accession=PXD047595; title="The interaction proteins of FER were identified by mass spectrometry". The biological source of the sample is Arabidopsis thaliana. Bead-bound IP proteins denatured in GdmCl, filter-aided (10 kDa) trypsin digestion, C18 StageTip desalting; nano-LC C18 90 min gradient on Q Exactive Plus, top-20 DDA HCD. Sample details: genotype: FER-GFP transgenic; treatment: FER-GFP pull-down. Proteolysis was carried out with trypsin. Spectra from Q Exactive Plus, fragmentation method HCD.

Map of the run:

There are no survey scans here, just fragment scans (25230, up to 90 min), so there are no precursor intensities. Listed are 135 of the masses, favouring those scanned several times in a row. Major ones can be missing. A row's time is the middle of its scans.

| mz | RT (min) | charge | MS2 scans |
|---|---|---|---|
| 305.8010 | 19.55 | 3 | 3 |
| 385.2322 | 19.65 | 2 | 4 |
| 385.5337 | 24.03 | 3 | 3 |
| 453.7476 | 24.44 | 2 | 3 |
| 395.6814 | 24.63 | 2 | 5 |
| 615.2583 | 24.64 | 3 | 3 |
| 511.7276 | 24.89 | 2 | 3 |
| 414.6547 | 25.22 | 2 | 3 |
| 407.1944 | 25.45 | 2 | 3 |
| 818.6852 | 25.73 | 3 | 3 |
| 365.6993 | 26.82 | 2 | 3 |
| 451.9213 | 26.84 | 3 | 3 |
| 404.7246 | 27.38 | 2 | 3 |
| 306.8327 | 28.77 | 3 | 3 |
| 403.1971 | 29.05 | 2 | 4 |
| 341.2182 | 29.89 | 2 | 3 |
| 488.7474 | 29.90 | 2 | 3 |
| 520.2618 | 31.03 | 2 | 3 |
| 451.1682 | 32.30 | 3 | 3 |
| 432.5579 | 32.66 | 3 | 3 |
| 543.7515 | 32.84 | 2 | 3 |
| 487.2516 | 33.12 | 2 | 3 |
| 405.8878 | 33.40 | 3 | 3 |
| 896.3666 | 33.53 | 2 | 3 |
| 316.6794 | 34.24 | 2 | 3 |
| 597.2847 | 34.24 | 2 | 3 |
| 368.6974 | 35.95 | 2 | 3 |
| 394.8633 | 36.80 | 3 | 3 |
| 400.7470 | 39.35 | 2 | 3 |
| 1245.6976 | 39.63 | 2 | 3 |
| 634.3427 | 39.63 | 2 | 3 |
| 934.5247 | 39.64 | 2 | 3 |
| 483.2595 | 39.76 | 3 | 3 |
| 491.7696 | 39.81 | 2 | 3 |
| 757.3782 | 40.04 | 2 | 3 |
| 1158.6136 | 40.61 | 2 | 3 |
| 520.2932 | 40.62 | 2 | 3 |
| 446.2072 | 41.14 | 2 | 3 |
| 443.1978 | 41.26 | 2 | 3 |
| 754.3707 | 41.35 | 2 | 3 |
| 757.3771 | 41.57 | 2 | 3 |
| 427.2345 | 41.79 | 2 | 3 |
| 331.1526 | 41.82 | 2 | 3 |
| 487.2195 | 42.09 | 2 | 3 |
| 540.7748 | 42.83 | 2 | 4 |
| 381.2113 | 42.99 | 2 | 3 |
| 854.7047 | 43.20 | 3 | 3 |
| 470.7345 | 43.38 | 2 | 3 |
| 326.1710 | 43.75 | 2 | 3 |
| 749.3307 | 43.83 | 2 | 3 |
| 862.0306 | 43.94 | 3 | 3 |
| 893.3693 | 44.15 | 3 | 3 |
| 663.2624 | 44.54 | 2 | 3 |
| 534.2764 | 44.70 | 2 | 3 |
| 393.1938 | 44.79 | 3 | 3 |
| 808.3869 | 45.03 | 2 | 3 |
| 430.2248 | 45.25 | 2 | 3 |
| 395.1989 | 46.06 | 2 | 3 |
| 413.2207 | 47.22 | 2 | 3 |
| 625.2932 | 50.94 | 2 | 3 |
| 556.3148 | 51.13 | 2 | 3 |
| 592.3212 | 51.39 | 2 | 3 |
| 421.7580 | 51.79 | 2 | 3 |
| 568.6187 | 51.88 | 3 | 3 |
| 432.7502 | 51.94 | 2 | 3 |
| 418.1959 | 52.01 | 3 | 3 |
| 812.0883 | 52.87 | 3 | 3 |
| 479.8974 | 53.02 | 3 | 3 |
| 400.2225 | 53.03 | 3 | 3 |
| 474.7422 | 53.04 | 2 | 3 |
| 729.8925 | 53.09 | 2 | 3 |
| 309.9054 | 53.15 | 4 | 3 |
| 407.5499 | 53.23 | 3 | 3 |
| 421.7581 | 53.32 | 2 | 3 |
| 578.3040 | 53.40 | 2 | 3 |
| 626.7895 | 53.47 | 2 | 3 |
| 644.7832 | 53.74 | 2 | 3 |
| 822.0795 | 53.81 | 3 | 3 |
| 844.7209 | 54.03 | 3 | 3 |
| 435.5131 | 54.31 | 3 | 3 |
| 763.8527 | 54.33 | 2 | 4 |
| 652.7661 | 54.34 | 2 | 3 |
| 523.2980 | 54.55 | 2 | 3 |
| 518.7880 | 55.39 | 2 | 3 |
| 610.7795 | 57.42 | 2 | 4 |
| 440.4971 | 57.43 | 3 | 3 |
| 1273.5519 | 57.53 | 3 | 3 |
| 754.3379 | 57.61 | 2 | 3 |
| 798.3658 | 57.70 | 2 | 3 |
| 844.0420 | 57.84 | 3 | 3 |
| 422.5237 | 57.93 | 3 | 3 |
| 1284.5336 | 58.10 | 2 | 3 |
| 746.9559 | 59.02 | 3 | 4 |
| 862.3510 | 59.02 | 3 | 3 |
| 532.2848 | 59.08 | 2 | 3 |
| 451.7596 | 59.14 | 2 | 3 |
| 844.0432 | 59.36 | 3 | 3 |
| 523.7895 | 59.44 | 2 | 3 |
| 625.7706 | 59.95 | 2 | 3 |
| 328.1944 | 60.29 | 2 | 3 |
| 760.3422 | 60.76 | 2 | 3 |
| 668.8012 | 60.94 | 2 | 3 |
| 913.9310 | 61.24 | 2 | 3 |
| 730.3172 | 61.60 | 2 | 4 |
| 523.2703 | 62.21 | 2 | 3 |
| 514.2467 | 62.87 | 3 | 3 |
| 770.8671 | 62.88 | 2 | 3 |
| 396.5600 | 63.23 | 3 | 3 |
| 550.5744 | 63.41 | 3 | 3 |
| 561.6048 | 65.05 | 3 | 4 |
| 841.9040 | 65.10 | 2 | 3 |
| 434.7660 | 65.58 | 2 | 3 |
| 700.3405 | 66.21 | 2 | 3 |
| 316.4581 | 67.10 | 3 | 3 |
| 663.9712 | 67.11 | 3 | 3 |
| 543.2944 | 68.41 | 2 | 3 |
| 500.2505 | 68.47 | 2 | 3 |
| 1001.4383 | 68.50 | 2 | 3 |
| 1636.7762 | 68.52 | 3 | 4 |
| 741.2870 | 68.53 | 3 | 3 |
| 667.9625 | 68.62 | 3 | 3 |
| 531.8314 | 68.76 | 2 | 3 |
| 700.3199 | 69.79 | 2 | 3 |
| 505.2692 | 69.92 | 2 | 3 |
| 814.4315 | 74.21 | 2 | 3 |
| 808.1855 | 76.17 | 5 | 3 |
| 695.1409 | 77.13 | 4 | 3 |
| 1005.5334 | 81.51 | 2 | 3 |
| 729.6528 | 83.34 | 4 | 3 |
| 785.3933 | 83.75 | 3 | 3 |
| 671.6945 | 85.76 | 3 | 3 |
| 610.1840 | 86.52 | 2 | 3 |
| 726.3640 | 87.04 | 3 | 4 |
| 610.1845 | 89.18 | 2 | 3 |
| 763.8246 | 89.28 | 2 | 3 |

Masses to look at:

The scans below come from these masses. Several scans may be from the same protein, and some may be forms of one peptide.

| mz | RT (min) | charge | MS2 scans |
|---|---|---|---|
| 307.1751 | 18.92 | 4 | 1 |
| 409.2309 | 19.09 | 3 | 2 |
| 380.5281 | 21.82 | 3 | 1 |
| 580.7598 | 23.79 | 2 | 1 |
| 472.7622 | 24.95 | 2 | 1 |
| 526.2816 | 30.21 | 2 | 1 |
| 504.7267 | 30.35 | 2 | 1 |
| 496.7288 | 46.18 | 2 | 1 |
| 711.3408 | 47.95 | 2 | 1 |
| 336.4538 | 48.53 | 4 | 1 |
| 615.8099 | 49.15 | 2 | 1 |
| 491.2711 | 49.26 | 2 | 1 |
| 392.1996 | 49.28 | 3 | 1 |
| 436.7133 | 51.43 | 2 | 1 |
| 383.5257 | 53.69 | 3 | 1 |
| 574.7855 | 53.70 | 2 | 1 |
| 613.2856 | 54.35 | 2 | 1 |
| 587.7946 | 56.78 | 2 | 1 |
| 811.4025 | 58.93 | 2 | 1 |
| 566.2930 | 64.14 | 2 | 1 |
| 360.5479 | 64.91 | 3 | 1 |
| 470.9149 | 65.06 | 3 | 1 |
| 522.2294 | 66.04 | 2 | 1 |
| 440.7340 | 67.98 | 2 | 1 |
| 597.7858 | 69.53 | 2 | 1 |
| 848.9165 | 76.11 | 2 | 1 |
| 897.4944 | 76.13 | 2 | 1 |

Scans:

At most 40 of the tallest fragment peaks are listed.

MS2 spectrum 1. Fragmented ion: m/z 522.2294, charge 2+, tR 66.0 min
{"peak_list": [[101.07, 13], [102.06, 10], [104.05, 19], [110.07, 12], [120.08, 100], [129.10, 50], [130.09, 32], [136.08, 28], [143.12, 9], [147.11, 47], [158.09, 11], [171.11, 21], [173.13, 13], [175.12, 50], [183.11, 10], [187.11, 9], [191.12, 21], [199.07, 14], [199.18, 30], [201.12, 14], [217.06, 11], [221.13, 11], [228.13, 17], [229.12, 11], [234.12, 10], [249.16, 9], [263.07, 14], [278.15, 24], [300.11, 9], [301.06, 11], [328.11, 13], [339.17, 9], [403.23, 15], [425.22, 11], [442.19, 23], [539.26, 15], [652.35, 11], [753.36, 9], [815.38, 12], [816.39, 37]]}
Putative peptide: M(ox)DEINFMK (prob. 99%)
Ions assigned:
120.08	Imm-F
129.10	y1-18
147.11	y1
130.09	y1-17
278.15	y2
104.05	Imm-M
539.26	y4
199.07	b2-64
263.07	b2
328.11	b3-64
652.35	y5
425.22	y3
102.06	Imm-E

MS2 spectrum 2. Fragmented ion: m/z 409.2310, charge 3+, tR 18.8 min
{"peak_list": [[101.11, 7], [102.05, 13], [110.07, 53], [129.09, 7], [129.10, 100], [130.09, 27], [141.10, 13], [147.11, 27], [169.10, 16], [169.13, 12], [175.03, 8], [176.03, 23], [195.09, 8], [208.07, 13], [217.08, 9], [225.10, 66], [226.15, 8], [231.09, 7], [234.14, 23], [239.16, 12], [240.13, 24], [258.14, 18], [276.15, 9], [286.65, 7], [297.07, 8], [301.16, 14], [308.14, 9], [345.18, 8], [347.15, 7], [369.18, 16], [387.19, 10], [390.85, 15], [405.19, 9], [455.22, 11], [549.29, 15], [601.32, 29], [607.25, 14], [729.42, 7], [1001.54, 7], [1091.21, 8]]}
Putative peptide: KPAAEKPVEEK (prob. 99%)
Ions assigned:
129.10	y1-18
601.32	y5
147.11	y1
130.09	y1-17
240.13	b5-18(2+)
258.14	y2-18
369.18	internal PAAE
549.29	y10(2+)
301.16	y5(2+)
102.05	Imm-E
387.19	y3-18
276.15	y2
405.19	y3
226.15	b2
101.11	a1

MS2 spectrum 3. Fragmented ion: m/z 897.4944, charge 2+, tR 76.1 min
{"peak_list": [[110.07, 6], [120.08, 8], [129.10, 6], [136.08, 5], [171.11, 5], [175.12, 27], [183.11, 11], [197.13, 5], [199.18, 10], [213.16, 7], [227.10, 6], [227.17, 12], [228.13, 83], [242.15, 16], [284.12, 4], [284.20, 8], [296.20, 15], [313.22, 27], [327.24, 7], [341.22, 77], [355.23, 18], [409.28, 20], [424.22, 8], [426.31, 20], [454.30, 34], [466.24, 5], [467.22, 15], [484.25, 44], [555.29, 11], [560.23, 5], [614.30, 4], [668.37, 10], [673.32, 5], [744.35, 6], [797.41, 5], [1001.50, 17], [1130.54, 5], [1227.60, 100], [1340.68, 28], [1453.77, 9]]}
Putative peptide: GAVLILPEGFELAPPDR (prob. 99%)
Ions assigned:
1227.60	y11
228.13	b3
341.22	b4
484.25	y4
454.30	b5
1340.68	y12
313.22	a4
175.12	y1
426.31	a5
1001.50	y9
467.22	y4-17
227.17	internal LI
555.29	y5
199.18	internal LI-28
668.37	y6
1453.77	y13
120.08	Imm-F
284.20	internal AVL
213.16	internal VL
227.10	internal PE
466.24	y4-18
560.23	internal PEGFE
797.41	y7
171.11	internal AV
1130.54	y10
673.32	internal PEGFEL
614.30	y11(2+)
284.12	internal PEG

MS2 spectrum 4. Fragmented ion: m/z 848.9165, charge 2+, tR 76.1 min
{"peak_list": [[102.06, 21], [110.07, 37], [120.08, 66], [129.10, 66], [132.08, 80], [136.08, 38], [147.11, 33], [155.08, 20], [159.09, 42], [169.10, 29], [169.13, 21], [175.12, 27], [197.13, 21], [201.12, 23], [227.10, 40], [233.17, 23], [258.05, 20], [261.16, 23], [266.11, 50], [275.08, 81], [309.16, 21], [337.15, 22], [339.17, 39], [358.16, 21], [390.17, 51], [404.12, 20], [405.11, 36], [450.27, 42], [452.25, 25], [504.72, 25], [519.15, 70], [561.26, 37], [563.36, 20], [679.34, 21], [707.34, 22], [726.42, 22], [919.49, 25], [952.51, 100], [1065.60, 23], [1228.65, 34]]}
Putative peptide: NC(cam)EDIIPEYLGFVK (prob. 99%)
Ions assigned:
952.51	y8
275.08	b2
519.15	b4
120.08	Imm-F
129.10	y1-18
390.17	internal PEY
450.27	y4
136.08	Imm-Y
405.11	internal C(cam)ED
147.11	y1
1065.60	y9
707.34	internal PEYLGF
726.42	y6
358.16	internal EDI
102.06	Imm-E
404.12	b3
258.05	b2-17
563.36	y5

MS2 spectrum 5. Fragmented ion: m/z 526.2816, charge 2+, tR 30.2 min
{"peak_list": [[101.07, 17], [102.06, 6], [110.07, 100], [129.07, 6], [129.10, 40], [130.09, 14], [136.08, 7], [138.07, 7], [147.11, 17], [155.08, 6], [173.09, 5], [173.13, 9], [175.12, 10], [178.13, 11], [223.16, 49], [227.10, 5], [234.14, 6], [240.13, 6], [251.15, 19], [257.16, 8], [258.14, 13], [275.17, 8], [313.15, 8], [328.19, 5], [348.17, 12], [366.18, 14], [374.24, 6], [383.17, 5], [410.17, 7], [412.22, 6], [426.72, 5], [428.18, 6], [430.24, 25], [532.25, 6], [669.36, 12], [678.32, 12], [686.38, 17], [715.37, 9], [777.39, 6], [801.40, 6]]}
Putative peptide: HIDPSQVQK (prob. 99%)
Ions assigned:
110.07	Imm-H
223.16	a2
129.10	y1-18
251.15	b2
686.38	y6
147.11	y1
101.07	Imm-Q
130.09	y1-17
366.18	b3
258.14	y2-17
678.32	b6
348.17	b3-18
257.16	y2-18
313.15	internal PSQ
275.17	y2
532.25	b5-18
428.18	internal DPSQ
801.40	y7
777.39	b7
374.24	y3
412.22	internal PSQV

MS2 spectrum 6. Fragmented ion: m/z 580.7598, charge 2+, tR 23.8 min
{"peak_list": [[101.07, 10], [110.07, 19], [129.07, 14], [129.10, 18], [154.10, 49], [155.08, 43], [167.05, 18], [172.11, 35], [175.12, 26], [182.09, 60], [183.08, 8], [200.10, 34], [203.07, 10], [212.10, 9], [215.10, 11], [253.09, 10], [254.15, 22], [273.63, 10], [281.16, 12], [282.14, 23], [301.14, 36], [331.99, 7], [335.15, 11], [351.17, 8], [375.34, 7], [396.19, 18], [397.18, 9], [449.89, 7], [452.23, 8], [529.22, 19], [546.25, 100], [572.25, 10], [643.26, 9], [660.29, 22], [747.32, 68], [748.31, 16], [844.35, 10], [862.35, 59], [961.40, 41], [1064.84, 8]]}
Putative peptide: QAVDSNPNC(cam)R (prob. 99%)
Ions assigned:
546.25	y4
747.32	y6
182.09	b2-18
862.35	y7
961.40	y8
172.11	a2
200.10	b2
175.12	y1
282.14	b3-17
660.29	y5
529.22	y4-17
396.19	b4-18
281.16	b3-18
335.15	y2
215.10	internal VD
572.25	precursor-17(2+)
203.07	internal DS
844.35	y7-18
101.07	a1
643.26	y5-17
212.10	internal NP
397.18	b4-17
183.08	b2-17

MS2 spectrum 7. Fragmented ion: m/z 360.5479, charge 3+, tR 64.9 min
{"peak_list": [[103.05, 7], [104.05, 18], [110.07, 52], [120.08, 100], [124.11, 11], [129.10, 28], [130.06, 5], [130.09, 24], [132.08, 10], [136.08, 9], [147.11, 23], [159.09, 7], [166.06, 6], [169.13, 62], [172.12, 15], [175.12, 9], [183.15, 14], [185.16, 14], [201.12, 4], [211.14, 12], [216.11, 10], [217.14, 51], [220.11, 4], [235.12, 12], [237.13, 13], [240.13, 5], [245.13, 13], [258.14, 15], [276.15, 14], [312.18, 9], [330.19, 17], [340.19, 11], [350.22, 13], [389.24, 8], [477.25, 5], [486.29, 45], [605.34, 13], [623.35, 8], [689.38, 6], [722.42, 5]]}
Putative peptide: LMLVHPLEK (prob. 99%)
Ions assigned:
110.07	Imm-H
217.14	a2
486.29	y4
129.10	y1-18
130.09	y1-17
147.11	y1
104.05	Imm-M
258.14	y2-18
276.15	y2
183.15	internal PL-28
245.13	b2
237.13	internal VH
605.34	y5-18
350.22	internal LVH
235.12	internal HP
211.14	internal PL
340.19	internal PLE
312.18	y5(2+)
389.24	y3
623.35	y5
477.25	internal HPLE
722.42	y6

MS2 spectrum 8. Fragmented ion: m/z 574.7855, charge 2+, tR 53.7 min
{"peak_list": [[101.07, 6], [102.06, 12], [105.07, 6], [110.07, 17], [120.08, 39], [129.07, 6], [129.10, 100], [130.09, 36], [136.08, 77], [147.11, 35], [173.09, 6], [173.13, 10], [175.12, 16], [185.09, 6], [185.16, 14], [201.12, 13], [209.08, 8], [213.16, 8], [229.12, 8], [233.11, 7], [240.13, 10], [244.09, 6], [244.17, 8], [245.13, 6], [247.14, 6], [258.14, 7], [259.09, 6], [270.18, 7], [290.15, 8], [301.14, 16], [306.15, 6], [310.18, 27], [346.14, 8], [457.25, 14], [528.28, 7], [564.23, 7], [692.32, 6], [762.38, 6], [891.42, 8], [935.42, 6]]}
Putative peptide: KEEYAAFYK (prob. 99%)
Ions assigned:
129.10	y1-18
136.08	Imm-Y
120.08	Imm-F
130.09	y1-17
147.11	y1
310.18	y2
457.25	y3
102.06	Imm-E
240.13	b2-18
891.42	y7
290.15	internal AAF
258.14	b2
528.28	y4
762.38	y6
259.09	internal EE
306.15	internal YAA
692.32	b6

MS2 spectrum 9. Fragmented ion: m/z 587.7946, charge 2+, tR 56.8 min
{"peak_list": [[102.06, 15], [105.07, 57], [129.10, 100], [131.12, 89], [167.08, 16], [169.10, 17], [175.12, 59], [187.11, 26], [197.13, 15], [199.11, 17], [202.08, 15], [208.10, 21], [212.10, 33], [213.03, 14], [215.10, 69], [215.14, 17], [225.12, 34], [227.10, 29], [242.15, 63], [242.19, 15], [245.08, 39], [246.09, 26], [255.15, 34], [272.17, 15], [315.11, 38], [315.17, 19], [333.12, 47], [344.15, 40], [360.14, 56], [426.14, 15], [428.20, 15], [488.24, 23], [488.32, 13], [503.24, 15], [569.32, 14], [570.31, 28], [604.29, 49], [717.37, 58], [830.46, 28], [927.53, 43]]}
Putative peptide: SC(cam)PNVETIVR (prob. 90%)
Ions assigned:
175.12	y1
927.53	y8
830.46	y7
102.06	Imm-E
488.32	y4

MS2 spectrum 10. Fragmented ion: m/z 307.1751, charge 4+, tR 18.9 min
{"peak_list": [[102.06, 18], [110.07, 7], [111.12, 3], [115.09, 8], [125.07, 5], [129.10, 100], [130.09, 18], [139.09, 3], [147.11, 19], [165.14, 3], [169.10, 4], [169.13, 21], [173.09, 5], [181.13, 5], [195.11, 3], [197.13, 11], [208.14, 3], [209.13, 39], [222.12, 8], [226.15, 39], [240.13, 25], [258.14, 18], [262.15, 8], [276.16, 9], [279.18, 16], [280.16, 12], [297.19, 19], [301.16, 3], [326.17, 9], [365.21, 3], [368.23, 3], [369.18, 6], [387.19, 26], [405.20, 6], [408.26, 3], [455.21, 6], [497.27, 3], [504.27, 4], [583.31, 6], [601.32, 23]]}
The same neutral mass as scan 2, in a different charge state and at about the same time. The peaks in common include scan 2's b2, y1, y2, y3, y5 and y5(2+).
Putative peptide: KPAAEKPVEEK (prob. 99%)
Ions assigned:
129.10	y1-18
209.13	b6(3+)
226.15	b2
387.19	y3-18
240.13	b5-18(2+)
601.32	y5
169.13	internal PV-28
297.19	b3
147.11	y1
130.09	y1-17
102.06	Imm-E
258.14	y2-18
279.18	b3-18
280.16	b3-17
197.13	internal PV
276.16	y2
326.17	internal PVE
583.31	y5-18
405.20	y3
455.21	internal PVEE
369.18	internal PAAE
169.10	internal PA
504.27	y4
208.14	b2-18
368.23	b4
365.21	y6(2+)
497.27	b5
301.16	y5(2+)

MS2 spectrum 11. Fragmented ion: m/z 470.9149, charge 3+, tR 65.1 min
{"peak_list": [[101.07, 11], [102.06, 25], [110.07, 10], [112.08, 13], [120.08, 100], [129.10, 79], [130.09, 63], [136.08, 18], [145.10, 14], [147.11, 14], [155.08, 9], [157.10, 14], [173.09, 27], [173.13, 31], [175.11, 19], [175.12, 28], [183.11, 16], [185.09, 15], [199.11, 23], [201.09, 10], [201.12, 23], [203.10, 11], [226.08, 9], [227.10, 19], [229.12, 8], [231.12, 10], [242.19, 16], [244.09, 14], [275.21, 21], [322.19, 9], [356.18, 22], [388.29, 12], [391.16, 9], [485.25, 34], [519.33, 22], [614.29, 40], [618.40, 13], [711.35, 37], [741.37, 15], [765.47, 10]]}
Putative peptide: TTAENEFVMLKK (prob. 99%)
Ions assigned:
120.08	Imm-F
129.10	y1-18
130.09	y1-17
102.06	Imm-E
519.33	y4
275.21	y2
175.11	a2
185.09	b2-18
147.11	y1
618.40	y5
388.29	y3
203.10	b2
765.47	y6
391.16	internal NEF

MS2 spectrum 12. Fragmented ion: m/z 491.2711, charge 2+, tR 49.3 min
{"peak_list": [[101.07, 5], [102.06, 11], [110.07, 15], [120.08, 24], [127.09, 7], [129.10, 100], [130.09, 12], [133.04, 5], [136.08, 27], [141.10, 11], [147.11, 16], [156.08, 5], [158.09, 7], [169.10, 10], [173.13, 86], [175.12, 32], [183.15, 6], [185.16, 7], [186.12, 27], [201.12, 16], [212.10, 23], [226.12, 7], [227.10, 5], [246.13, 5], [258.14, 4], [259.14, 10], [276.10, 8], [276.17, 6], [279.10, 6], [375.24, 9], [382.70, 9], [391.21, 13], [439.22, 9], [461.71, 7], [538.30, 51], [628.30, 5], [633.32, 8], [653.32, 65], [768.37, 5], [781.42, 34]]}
Putative peptide: SLKDYVTR (prob. 99%)
Ions assigned:
173.13	a2
653.32	y5
538.30	y4
781.42	y6
175.12	y1
136.08	Imm-Y
201.12	b2
391.21	y6(2+)
259.14	y2-17
375.24	y3
382.70	y6-17(2+)
158.09	y1-17
276.17	y2
279.10	internal DY

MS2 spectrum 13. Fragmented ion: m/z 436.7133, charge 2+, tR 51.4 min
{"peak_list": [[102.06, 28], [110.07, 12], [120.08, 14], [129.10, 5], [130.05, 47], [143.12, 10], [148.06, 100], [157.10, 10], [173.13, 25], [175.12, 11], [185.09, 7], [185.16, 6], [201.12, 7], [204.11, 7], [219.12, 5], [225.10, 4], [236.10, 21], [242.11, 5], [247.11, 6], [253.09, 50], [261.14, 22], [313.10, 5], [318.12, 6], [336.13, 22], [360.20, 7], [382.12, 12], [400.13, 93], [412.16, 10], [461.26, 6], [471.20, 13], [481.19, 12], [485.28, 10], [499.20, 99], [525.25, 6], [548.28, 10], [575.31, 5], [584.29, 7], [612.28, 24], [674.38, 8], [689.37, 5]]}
Putative peptide: DHM(ox)VLLE (prob. 99%)
Ions assigned:
148.06	y1
499.20	b4
400.13	b3
253.09	b2
130.05	y1-18
102.06	Imm-E
612.28	b5
336.13	b3-64
261.14	y2
471.20	a4
110.07	Imm-H
481.19	b4-18
382.12	b3-18
548.28	b5-64
584.29	a5
360.20	internal M(ox)VL
247.11	internal M(ox)V
219.12	internal M(ox)V-28
225.10	a2

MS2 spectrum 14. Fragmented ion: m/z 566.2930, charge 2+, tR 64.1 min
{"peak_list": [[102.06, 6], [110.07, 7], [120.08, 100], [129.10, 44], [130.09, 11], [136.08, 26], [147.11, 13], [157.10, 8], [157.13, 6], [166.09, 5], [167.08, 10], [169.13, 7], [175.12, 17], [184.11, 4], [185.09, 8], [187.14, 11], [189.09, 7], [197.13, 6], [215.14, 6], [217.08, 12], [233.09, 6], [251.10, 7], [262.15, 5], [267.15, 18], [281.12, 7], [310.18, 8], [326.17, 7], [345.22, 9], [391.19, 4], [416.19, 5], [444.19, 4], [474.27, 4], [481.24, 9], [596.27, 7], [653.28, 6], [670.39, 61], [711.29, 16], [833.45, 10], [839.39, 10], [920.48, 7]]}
Putative peptide: GGPSYPVELGR (prob. 99%)
Ions assigned:
670.39	y6
136.08	Imm-Y
175.12	y1
833.45	y7
345.22	y3
920.48	y8
281.12	b4-18
326.17	internal PVE
102.06	Imm-E
474.27	y4
444.19	b5-18
184.11	a3

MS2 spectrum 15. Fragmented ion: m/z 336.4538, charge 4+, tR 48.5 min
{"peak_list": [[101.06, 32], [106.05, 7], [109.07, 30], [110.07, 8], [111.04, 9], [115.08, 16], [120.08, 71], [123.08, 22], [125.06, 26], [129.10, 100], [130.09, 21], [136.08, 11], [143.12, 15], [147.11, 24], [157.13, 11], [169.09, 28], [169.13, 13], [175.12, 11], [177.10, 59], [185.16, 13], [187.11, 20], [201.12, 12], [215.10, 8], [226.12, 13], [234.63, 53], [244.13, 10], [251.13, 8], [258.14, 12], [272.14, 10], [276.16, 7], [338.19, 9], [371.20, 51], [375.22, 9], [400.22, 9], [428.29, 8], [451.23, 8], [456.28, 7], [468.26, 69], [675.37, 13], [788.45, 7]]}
Putative peptide: VIKDVLGDKVEK (prob. 90%)
Ions assigned:
129.10	y1-18
147.11	y1
130.09	y1-17
185.16	a2
675.37	y6
258.14	y2-18
375.22	y3
338.19	y6(2+)
428.29	a4
788.45	y7
456.28	b4
276.16	y2

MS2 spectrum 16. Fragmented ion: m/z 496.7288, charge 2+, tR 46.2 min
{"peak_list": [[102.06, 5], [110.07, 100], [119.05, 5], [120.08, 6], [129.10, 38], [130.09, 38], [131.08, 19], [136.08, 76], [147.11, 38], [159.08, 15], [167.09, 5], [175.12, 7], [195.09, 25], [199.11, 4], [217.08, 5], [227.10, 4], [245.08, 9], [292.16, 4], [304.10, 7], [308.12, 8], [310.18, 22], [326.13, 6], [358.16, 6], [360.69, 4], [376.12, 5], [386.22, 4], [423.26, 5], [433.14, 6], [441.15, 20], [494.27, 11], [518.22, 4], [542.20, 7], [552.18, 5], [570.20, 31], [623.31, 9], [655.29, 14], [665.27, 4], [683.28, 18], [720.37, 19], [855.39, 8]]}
Putative peptide: HGMDELYK (prob. 99%)
Ions assigned:
110.07	Imm-H
136.08	Imm-Y
130.09	y1-17
147.11	y1
129.10	y1-18
570.20	b5
195.09	b2
310.18	y2
441.15	b4
683.28	b6
655.29	a6
245.08	internal DE
308.12	b3-18
855.39	y7
304.10	internal GMD
542.20	a5
358.16	internal DEL
326.13	b3
433.14	internal GMDE
167.09	a2
217.08	internal DE-28
423.26	y3
102.06	Imm-E
376.12	internal MDE
665.27	b6-18
292.16	y2-18

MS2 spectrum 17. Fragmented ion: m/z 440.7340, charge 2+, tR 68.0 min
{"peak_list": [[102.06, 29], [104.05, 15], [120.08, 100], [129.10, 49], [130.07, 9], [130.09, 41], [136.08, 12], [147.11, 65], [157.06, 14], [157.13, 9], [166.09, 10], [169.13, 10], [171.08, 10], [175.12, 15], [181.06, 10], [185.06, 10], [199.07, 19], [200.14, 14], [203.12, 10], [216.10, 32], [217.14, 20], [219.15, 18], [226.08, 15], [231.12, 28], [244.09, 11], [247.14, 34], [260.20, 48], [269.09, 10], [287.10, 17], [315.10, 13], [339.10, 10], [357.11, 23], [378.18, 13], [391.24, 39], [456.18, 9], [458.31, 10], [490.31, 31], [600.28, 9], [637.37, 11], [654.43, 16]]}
Putative peptide: NEFVMLK (prob. 99%)
Ions assigned:
120.08	Imm-F
147.11	y1
129.10	y1-18
260.20	y2
130.09	y1-17
391.24	y3
247.14	internal FV
216.10	a2
490.31	y4
102.06	Imm-E
231.12	internal VM
219.15	internal FV-28
104.05	Imm-M
226.08	b2-18
378.18	internal FVM
244.09	b2
637.37	y5
203.12	internal VM-28

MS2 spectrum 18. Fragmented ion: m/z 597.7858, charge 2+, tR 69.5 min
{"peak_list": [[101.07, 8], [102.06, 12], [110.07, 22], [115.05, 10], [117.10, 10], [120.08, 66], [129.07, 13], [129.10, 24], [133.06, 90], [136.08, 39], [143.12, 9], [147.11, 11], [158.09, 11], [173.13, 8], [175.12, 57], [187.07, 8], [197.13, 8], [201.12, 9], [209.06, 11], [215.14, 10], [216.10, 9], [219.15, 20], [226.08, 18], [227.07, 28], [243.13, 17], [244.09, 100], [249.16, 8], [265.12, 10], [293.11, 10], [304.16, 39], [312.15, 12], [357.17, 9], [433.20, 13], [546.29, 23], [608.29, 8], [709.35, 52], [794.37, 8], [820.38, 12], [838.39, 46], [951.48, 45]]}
Putative peptide: DQLEYLEER (prob. 99%)
Ions assigned:
244.09	b2
175.12	y1
709.35	y5
838.39	y6
951.48	y7
304.16	y2
136.08	Imm-Y
227.07	b2-17
546.29	y4
226.08	b2-18
243.13	internal LE
433.20	y3
820.38	y6-18
102.06	Imm-E
158.09	y1-17
293.11	internal EY
265.12	internal EY-28
215.14	internal LE-28
216.10	a2
357.17	b3
101.07	Imm-Q

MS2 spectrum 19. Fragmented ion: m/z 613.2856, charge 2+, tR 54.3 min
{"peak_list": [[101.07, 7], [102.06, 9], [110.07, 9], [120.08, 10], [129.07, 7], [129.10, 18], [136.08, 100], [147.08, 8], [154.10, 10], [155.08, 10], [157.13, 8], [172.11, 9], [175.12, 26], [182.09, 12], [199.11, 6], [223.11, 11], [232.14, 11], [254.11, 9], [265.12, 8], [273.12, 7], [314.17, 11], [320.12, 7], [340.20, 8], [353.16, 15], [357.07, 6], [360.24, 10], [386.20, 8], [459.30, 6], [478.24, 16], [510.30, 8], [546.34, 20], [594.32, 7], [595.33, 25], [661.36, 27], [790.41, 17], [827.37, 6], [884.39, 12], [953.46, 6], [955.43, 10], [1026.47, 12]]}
Putative peptide: QAAAGSFDTAMR (prob. 99%)
Ions assigned:
175.12	y1
478.24	y4
182.09	b2-18
884.39	y8
1026.47	y10
955.43	y9
120.08	Imm-F
254.11	b3-17
172.11	a2
101.07	a1
827.37	y7

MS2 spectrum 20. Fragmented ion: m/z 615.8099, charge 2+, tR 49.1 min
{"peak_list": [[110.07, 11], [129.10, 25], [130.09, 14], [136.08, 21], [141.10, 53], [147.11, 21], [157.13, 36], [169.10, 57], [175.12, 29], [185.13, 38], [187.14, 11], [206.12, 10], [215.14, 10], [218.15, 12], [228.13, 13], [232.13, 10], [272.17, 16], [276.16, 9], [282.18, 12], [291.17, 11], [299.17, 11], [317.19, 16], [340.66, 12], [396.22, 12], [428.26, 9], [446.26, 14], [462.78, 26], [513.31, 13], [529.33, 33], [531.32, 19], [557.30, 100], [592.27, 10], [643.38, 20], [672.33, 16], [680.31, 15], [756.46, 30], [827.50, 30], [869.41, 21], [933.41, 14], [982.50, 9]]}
Putative peptide: IAINM(ox)DPTSPR (prob. 99%)
Ions assigned:
557.30	y5
185.13	b2
157.13	a2
175.12	y1
869.41	y8-64
672.33	y6
272.17	y2
933.41	y8
299.17	internal AIN
982.50	y9-64

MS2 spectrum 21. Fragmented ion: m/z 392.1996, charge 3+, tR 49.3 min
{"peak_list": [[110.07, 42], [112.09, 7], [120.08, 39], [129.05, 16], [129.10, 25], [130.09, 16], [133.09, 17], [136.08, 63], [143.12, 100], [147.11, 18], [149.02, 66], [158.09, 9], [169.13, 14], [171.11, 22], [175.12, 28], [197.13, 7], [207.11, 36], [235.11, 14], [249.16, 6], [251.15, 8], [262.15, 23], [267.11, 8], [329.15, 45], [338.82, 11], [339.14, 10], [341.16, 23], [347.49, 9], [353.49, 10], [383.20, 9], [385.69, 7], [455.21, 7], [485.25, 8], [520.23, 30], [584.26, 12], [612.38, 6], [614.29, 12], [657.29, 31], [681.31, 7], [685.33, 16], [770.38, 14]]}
Putative peptide: GLAYLHEESR (prob. 99%)
Ions assigned:
143.12	a2
136.08	Imm-Y
329.15	y5(2+)
110.07	Imm-H
207.11	internal AY-28
657.29	y5
520.23	y4
175.12	y1
262.15	y2
171.11	b2
770.38	y6
235.11	internal AY
158.09	y1-17
251.15	internal LH
267.11	internal HE
485.25	internal AYLH
385.69	y6(2+)
112.09	Imm-R-17

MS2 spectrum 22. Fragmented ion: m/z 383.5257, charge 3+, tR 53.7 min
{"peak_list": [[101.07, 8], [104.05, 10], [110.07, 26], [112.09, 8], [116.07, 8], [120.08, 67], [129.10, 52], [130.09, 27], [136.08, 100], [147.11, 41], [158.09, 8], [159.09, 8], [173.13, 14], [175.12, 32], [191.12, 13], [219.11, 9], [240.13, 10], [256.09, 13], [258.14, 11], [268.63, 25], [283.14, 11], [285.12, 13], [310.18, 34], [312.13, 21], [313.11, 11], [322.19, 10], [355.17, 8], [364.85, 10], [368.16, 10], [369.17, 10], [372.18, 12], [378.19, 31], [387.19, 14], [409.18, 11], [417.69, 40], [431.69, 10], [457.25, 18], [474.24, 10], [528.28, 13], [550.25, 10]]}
Same neutral mass as scan 8, in a different charge state and at about the same time. Shared peaks include scan 8's b2, y1, y2, y3 and y4.
Putative peptide: KEEYAAFYK (prob. 99%)
Ions assigned:
136.08	Imm-Y
120.08	Imm-F
129.10	y1-18
147.11	y1
310.18	y2
130.09	y1-17
457.25	y3
387.19	b3
528.28	y4
191.12	internal AF-28
258.14	b2
550.25	b4
240.13	b2-18
369.17	b3-18
219.11	internal AF

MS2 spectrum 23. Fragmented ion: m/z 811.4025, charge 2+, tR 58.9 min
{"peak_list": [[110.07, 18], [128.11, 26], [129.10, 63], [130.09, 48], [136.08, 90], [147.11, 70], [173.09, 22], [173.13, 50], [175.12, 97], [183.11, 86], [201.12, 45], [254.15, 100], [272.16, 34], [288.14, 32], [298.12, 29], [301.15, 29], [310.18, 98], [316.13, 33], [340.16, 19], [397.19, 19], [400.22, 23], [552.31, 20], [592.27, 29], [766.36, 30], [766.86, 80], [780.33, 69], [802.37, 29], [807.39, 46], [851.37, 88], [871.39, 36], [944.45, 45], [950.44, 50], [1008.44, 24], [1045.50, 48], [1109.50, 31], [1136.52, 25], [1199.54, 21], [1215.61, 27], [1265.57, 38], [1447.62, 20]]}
Against scan 16, the neutral mass is about 629.35 Da heavier. The peaks in common include scan 16's y1 and y2. Shifted by that mass: scan 16's b5 to 1199.54 (b12 here).
Putative peptide: VTAAGITHGM(ox)DELYK (prob. 90%)
Ions assigned:
254.15	b3-18
310.18	y2
136.08	Imm-Y
183.11	b2-18
147.11	y1
129.10	y1-18
173.13	a2
130.09	y1-17
1045.50	y9-64
807.39	y7-64
201.12	b2
944.45	y8-64
871.39	y7
272.16	b3
1109.50	y9
301.15	internal TAAG
1215.61	y11-64
1008.44	y8
400.22	b5
173.09	internal TA
1199.54	b12
552.31	y4
110.07	Imm-H

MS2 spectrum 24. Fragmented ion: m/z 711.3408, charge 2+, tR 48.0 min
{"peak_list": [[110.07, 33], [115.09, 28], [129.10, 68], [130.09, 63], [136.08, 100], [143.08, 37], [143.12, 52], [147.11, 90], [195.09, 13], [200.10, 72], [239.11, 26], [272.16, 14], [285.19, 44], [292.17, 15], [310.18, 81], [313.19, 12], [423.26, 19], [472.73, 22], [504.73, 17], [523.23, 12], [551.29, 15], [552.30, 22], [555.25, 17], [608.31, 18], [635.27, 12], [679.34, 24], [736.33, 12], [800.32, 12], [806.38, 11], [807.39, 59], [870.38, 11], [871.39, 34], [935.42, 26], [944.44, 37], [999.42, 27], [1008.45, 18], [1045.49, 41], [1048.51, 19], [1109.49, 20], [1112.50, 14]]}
Against scan 23, the neutral mass is about 200.12 Da lighter. Shared peaks include scan 23's y1, y2, y4, y7, y8 and y9. Moved by the same mass: scan 23's b5 to 200.10 (b3 here), b12 to 999.42 (b10 here).
Putative peptide: AAGITHGM(ox)DELYK (prob. 99%)
Ions assigned:
136.08	Imm-Y
147.11	y1
310.18	y2
200.10	b3
129.10	y1-18
130.09	y1-17
807.39	y7-64
285.19	a4
1045.49	y9-64
143.08	b2
944.44	y8-64
871.39	y7
110.07	Imm-H
115.09	a2
999.42	b10
935.42	b10-64
239.11	internal TH
679.34	precursor-64(2+)
472.73	y8-64(2+)
552.30	y4
1109.49	y9
1048.51	b11-64
423.26	y3
1008.45	y8
504.73	y8(2+)
555.25	y9(2+)
292.17	y2-18
551.29	b6
1112.50	b11
272.16	internal GIT
195.09	internal HG
313.19	b4
806.38	b9-64
870.38	b9

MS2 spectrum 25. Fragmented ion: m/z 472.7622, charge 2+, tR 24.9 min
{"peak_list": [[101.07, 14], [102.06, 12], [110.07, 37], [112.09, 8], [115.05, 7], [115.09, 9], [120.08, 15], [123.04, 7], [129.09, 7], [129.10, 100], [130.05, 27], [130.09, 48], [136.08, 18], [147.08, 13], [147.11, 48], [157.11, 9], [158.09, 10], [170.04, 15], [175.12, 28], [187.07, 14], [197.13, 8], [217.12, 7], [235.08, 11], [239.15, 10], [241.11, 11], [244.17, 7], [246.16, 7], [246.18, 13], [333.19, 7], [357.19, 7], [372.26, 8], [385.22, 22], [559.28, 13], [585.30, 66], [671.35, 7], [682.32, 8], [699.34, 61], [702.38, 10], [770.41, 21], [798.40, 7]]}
Putative peptide: RAEIDNVK (prob. 98%)
Ions assigned:
129.10	y1-18
585.30	b5
699.34	b6
147.11	y1
130.09	y1-17
246.18	y2
102.06	Imm-E
112.09	Imm-R-17
682.32	b6-17
357.19	b3
671.35	a6

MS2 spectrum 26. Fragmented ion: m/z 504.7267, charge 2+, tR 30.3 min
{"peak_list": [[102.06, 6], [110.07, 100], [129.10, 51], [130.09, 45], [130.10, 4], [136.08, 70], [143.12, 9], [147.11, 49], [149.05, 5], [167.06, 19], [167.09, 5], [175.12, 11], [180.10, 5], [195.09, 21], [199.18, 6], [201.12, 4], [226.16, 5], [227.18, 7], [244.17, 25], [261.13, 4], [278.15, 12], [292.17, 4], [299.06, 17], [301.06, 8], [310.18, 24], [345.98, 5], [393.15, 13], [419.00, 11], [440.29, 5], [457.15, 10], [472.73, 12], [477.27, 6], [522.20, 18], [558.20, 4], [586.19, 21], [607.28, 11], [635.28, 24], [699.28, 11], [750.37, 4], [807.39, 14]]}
Relative to scan 16, this peptide measures about 16.00 Da heavier. Recurring here: that scan's b2, y1 and y2. Moved by the same mass: scan 16's b4 to 457.15, b5 to 586.19, b6 to 699.28.
Putative peptide: HGM(ox)DELYK (prob. 99%)
Ions assigned:
110.07	Imm-H
136.08	Imm-Y
129.10	y1-18
147.11	y1
130.09	y1-17
635.28	b6-64
310.18	y2
195.09	b2
586.19	b5
522.20	b5-64
807.39	y7-64
393.15	b4-64
472.73	precursor-64(2+)
699.28	b6
457.15	b4
102.06	Imm-E
167.09	a2
292.17	y2-18
750.37	y6-64
558.20	a5

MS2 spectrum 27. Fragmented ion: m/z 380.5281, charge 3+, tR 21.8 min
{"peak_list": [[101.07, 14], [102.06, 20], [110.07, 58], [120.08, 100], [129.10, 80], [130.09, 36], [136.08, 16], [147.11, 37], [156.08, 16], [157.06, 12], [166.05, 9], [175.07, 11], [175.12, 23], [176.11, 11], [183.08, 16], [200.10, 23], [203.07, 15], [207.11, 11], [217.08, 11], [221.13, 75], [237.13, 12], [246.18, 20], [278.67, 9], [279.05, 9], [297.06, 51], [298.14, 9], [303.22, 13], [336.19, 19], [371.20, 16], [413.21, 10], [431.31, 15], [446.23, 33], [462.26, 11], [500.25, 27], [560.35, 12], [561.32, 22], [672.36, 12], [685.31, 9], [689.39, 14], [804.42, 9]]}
Putative peptide: TFSDEEKRK (prob. 99%)
Ions assigned:
120.08	Imm-F
129.10	y1-18
221.13	a2
147.11	y1
130.09	y1-17
446.23	y7(2+)
102.06	Imm-E
336.19	y5-18(2+)
203.07	internal SD
431.31	y3
689.39	y5
303.22	y2
672.36	y5-17
560.35	y4
175.07	internal SD-28
804.42	y6

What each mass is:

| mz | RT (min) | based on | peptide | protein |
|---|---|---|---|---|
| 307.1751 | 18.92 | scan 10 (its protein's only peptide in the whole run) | KPAAEKPVEEK | H2B (rests on one peptide) |
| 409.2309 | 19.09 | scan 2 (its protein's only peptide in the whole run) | KPAAEKPVEEK | H2B (rests on one peptide) |
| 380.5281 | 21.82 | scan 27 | TFSDEEKRK | PATL3 |
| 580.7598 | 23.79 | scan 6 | QAVDSNPNC(cam)R | PER45 |
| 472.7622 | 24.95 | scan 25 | RAEIDNVK | KRT5 of Homo sapiens (or a close relative), a contaminant |
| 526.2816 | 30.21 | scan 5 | HIDPSQVQK | At5g47030 |
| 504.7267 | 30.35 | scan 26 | HGM(ox)DELYK | GFP |
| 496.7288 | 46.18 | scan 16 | HGMDELYK | GFP |
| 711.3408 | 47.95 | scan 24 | AAGITHGM(ox)DELYK | GFP |
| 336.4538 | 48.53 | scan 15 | VIKDVLGDKVEK | HSP90-2 (or a close relative) |
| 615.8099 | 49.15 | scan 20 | IAINM(ox)DPTSPR | PER45 |
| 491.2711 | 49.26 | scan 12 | SLKDYVTR | HSP90-2 (or a close relative) |
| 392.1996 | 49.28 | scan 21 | GLAYLHEESR | LRR-RLK (or a close relative) |
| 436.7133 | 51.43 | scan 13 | DHM(ox)VLLE | GFP |
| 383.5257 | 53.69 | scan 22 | KEEYAAFYK | HSP90-2 (or a close relative) |
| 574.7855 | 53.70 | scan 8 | KEEYAAFYK | HSP90-2 (or a close relative) |
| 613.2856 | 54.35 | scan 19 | QAAAGSFDTAMR | At1g62020 (or a close relative) |
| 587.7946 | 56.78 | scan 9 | SC(cam)PNVETIVR | PER45 (or a close relative) |
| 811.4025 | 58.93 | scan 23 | VTAAGITHGM(ox)DELYK | GFP |
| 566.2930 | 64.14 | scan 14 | GGPSYPVELGR | PER45 |
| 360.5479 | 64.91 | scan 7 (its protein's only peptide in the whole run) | LMLVHPLEK | Expressed protein (O80503) (rests on one peptide) |
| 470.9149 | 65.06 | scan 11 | TTAENEFVMLKK | KRT5 of Homo sapiens (or a close relative), a contaminant |
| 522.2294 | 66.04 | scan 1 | M(ox)DEINFMK | KRT5 of Homo sapiens (or a close relative), a contaminant |
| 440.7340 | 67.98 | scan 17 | NEFVMLK | KRT5 of Homo sapiens (or a close relative), a contaminant |
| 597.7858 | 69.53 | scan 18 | DQLEYLEER | HSP90-2 (or a close relative) |
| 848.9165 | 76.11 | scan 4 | NC(cam)EDIIPEYLGFVK | HSP90-2 (or a close relative) |
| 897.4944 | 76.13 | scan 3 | GAVLILPEGFELAPPDR | petA |

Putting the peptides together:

- Scans 1, 11, 17 and 25: 4 peptides of Keratin, type II cytoskeletal 5 (KRT5, P13647, Homo sapiens), a common contaminant. These scans cover residues 266-277, 297-304 and 397-404 of its 590 residues.
- Scans 4, 8, 12, 15, 18 and 22: 5 peptides of Heat shock protein 90-2 (HSP90-2, P55737). These scans cover residues 181-189, 277-285, 344-357, 447-454 and 545-556 of its 699 residues. Each could also come from a close relative.
- Scans 6, 9, 14 and 20: 4 peptides of Peroxidase 45 (PER45, Q96522). These scans cover residues 35-44, 107-116, 137-147 and 240-250 of its 325 residues. 1 of the peptides could also come from a close relative.
- Scans 13, 16, 23, 24 and 26: 4 peptides of Green fluorescent protein (GFP, P42212, Aequorea victoria). These scans cover residues 216-222 and 224-238 of its 238 residues.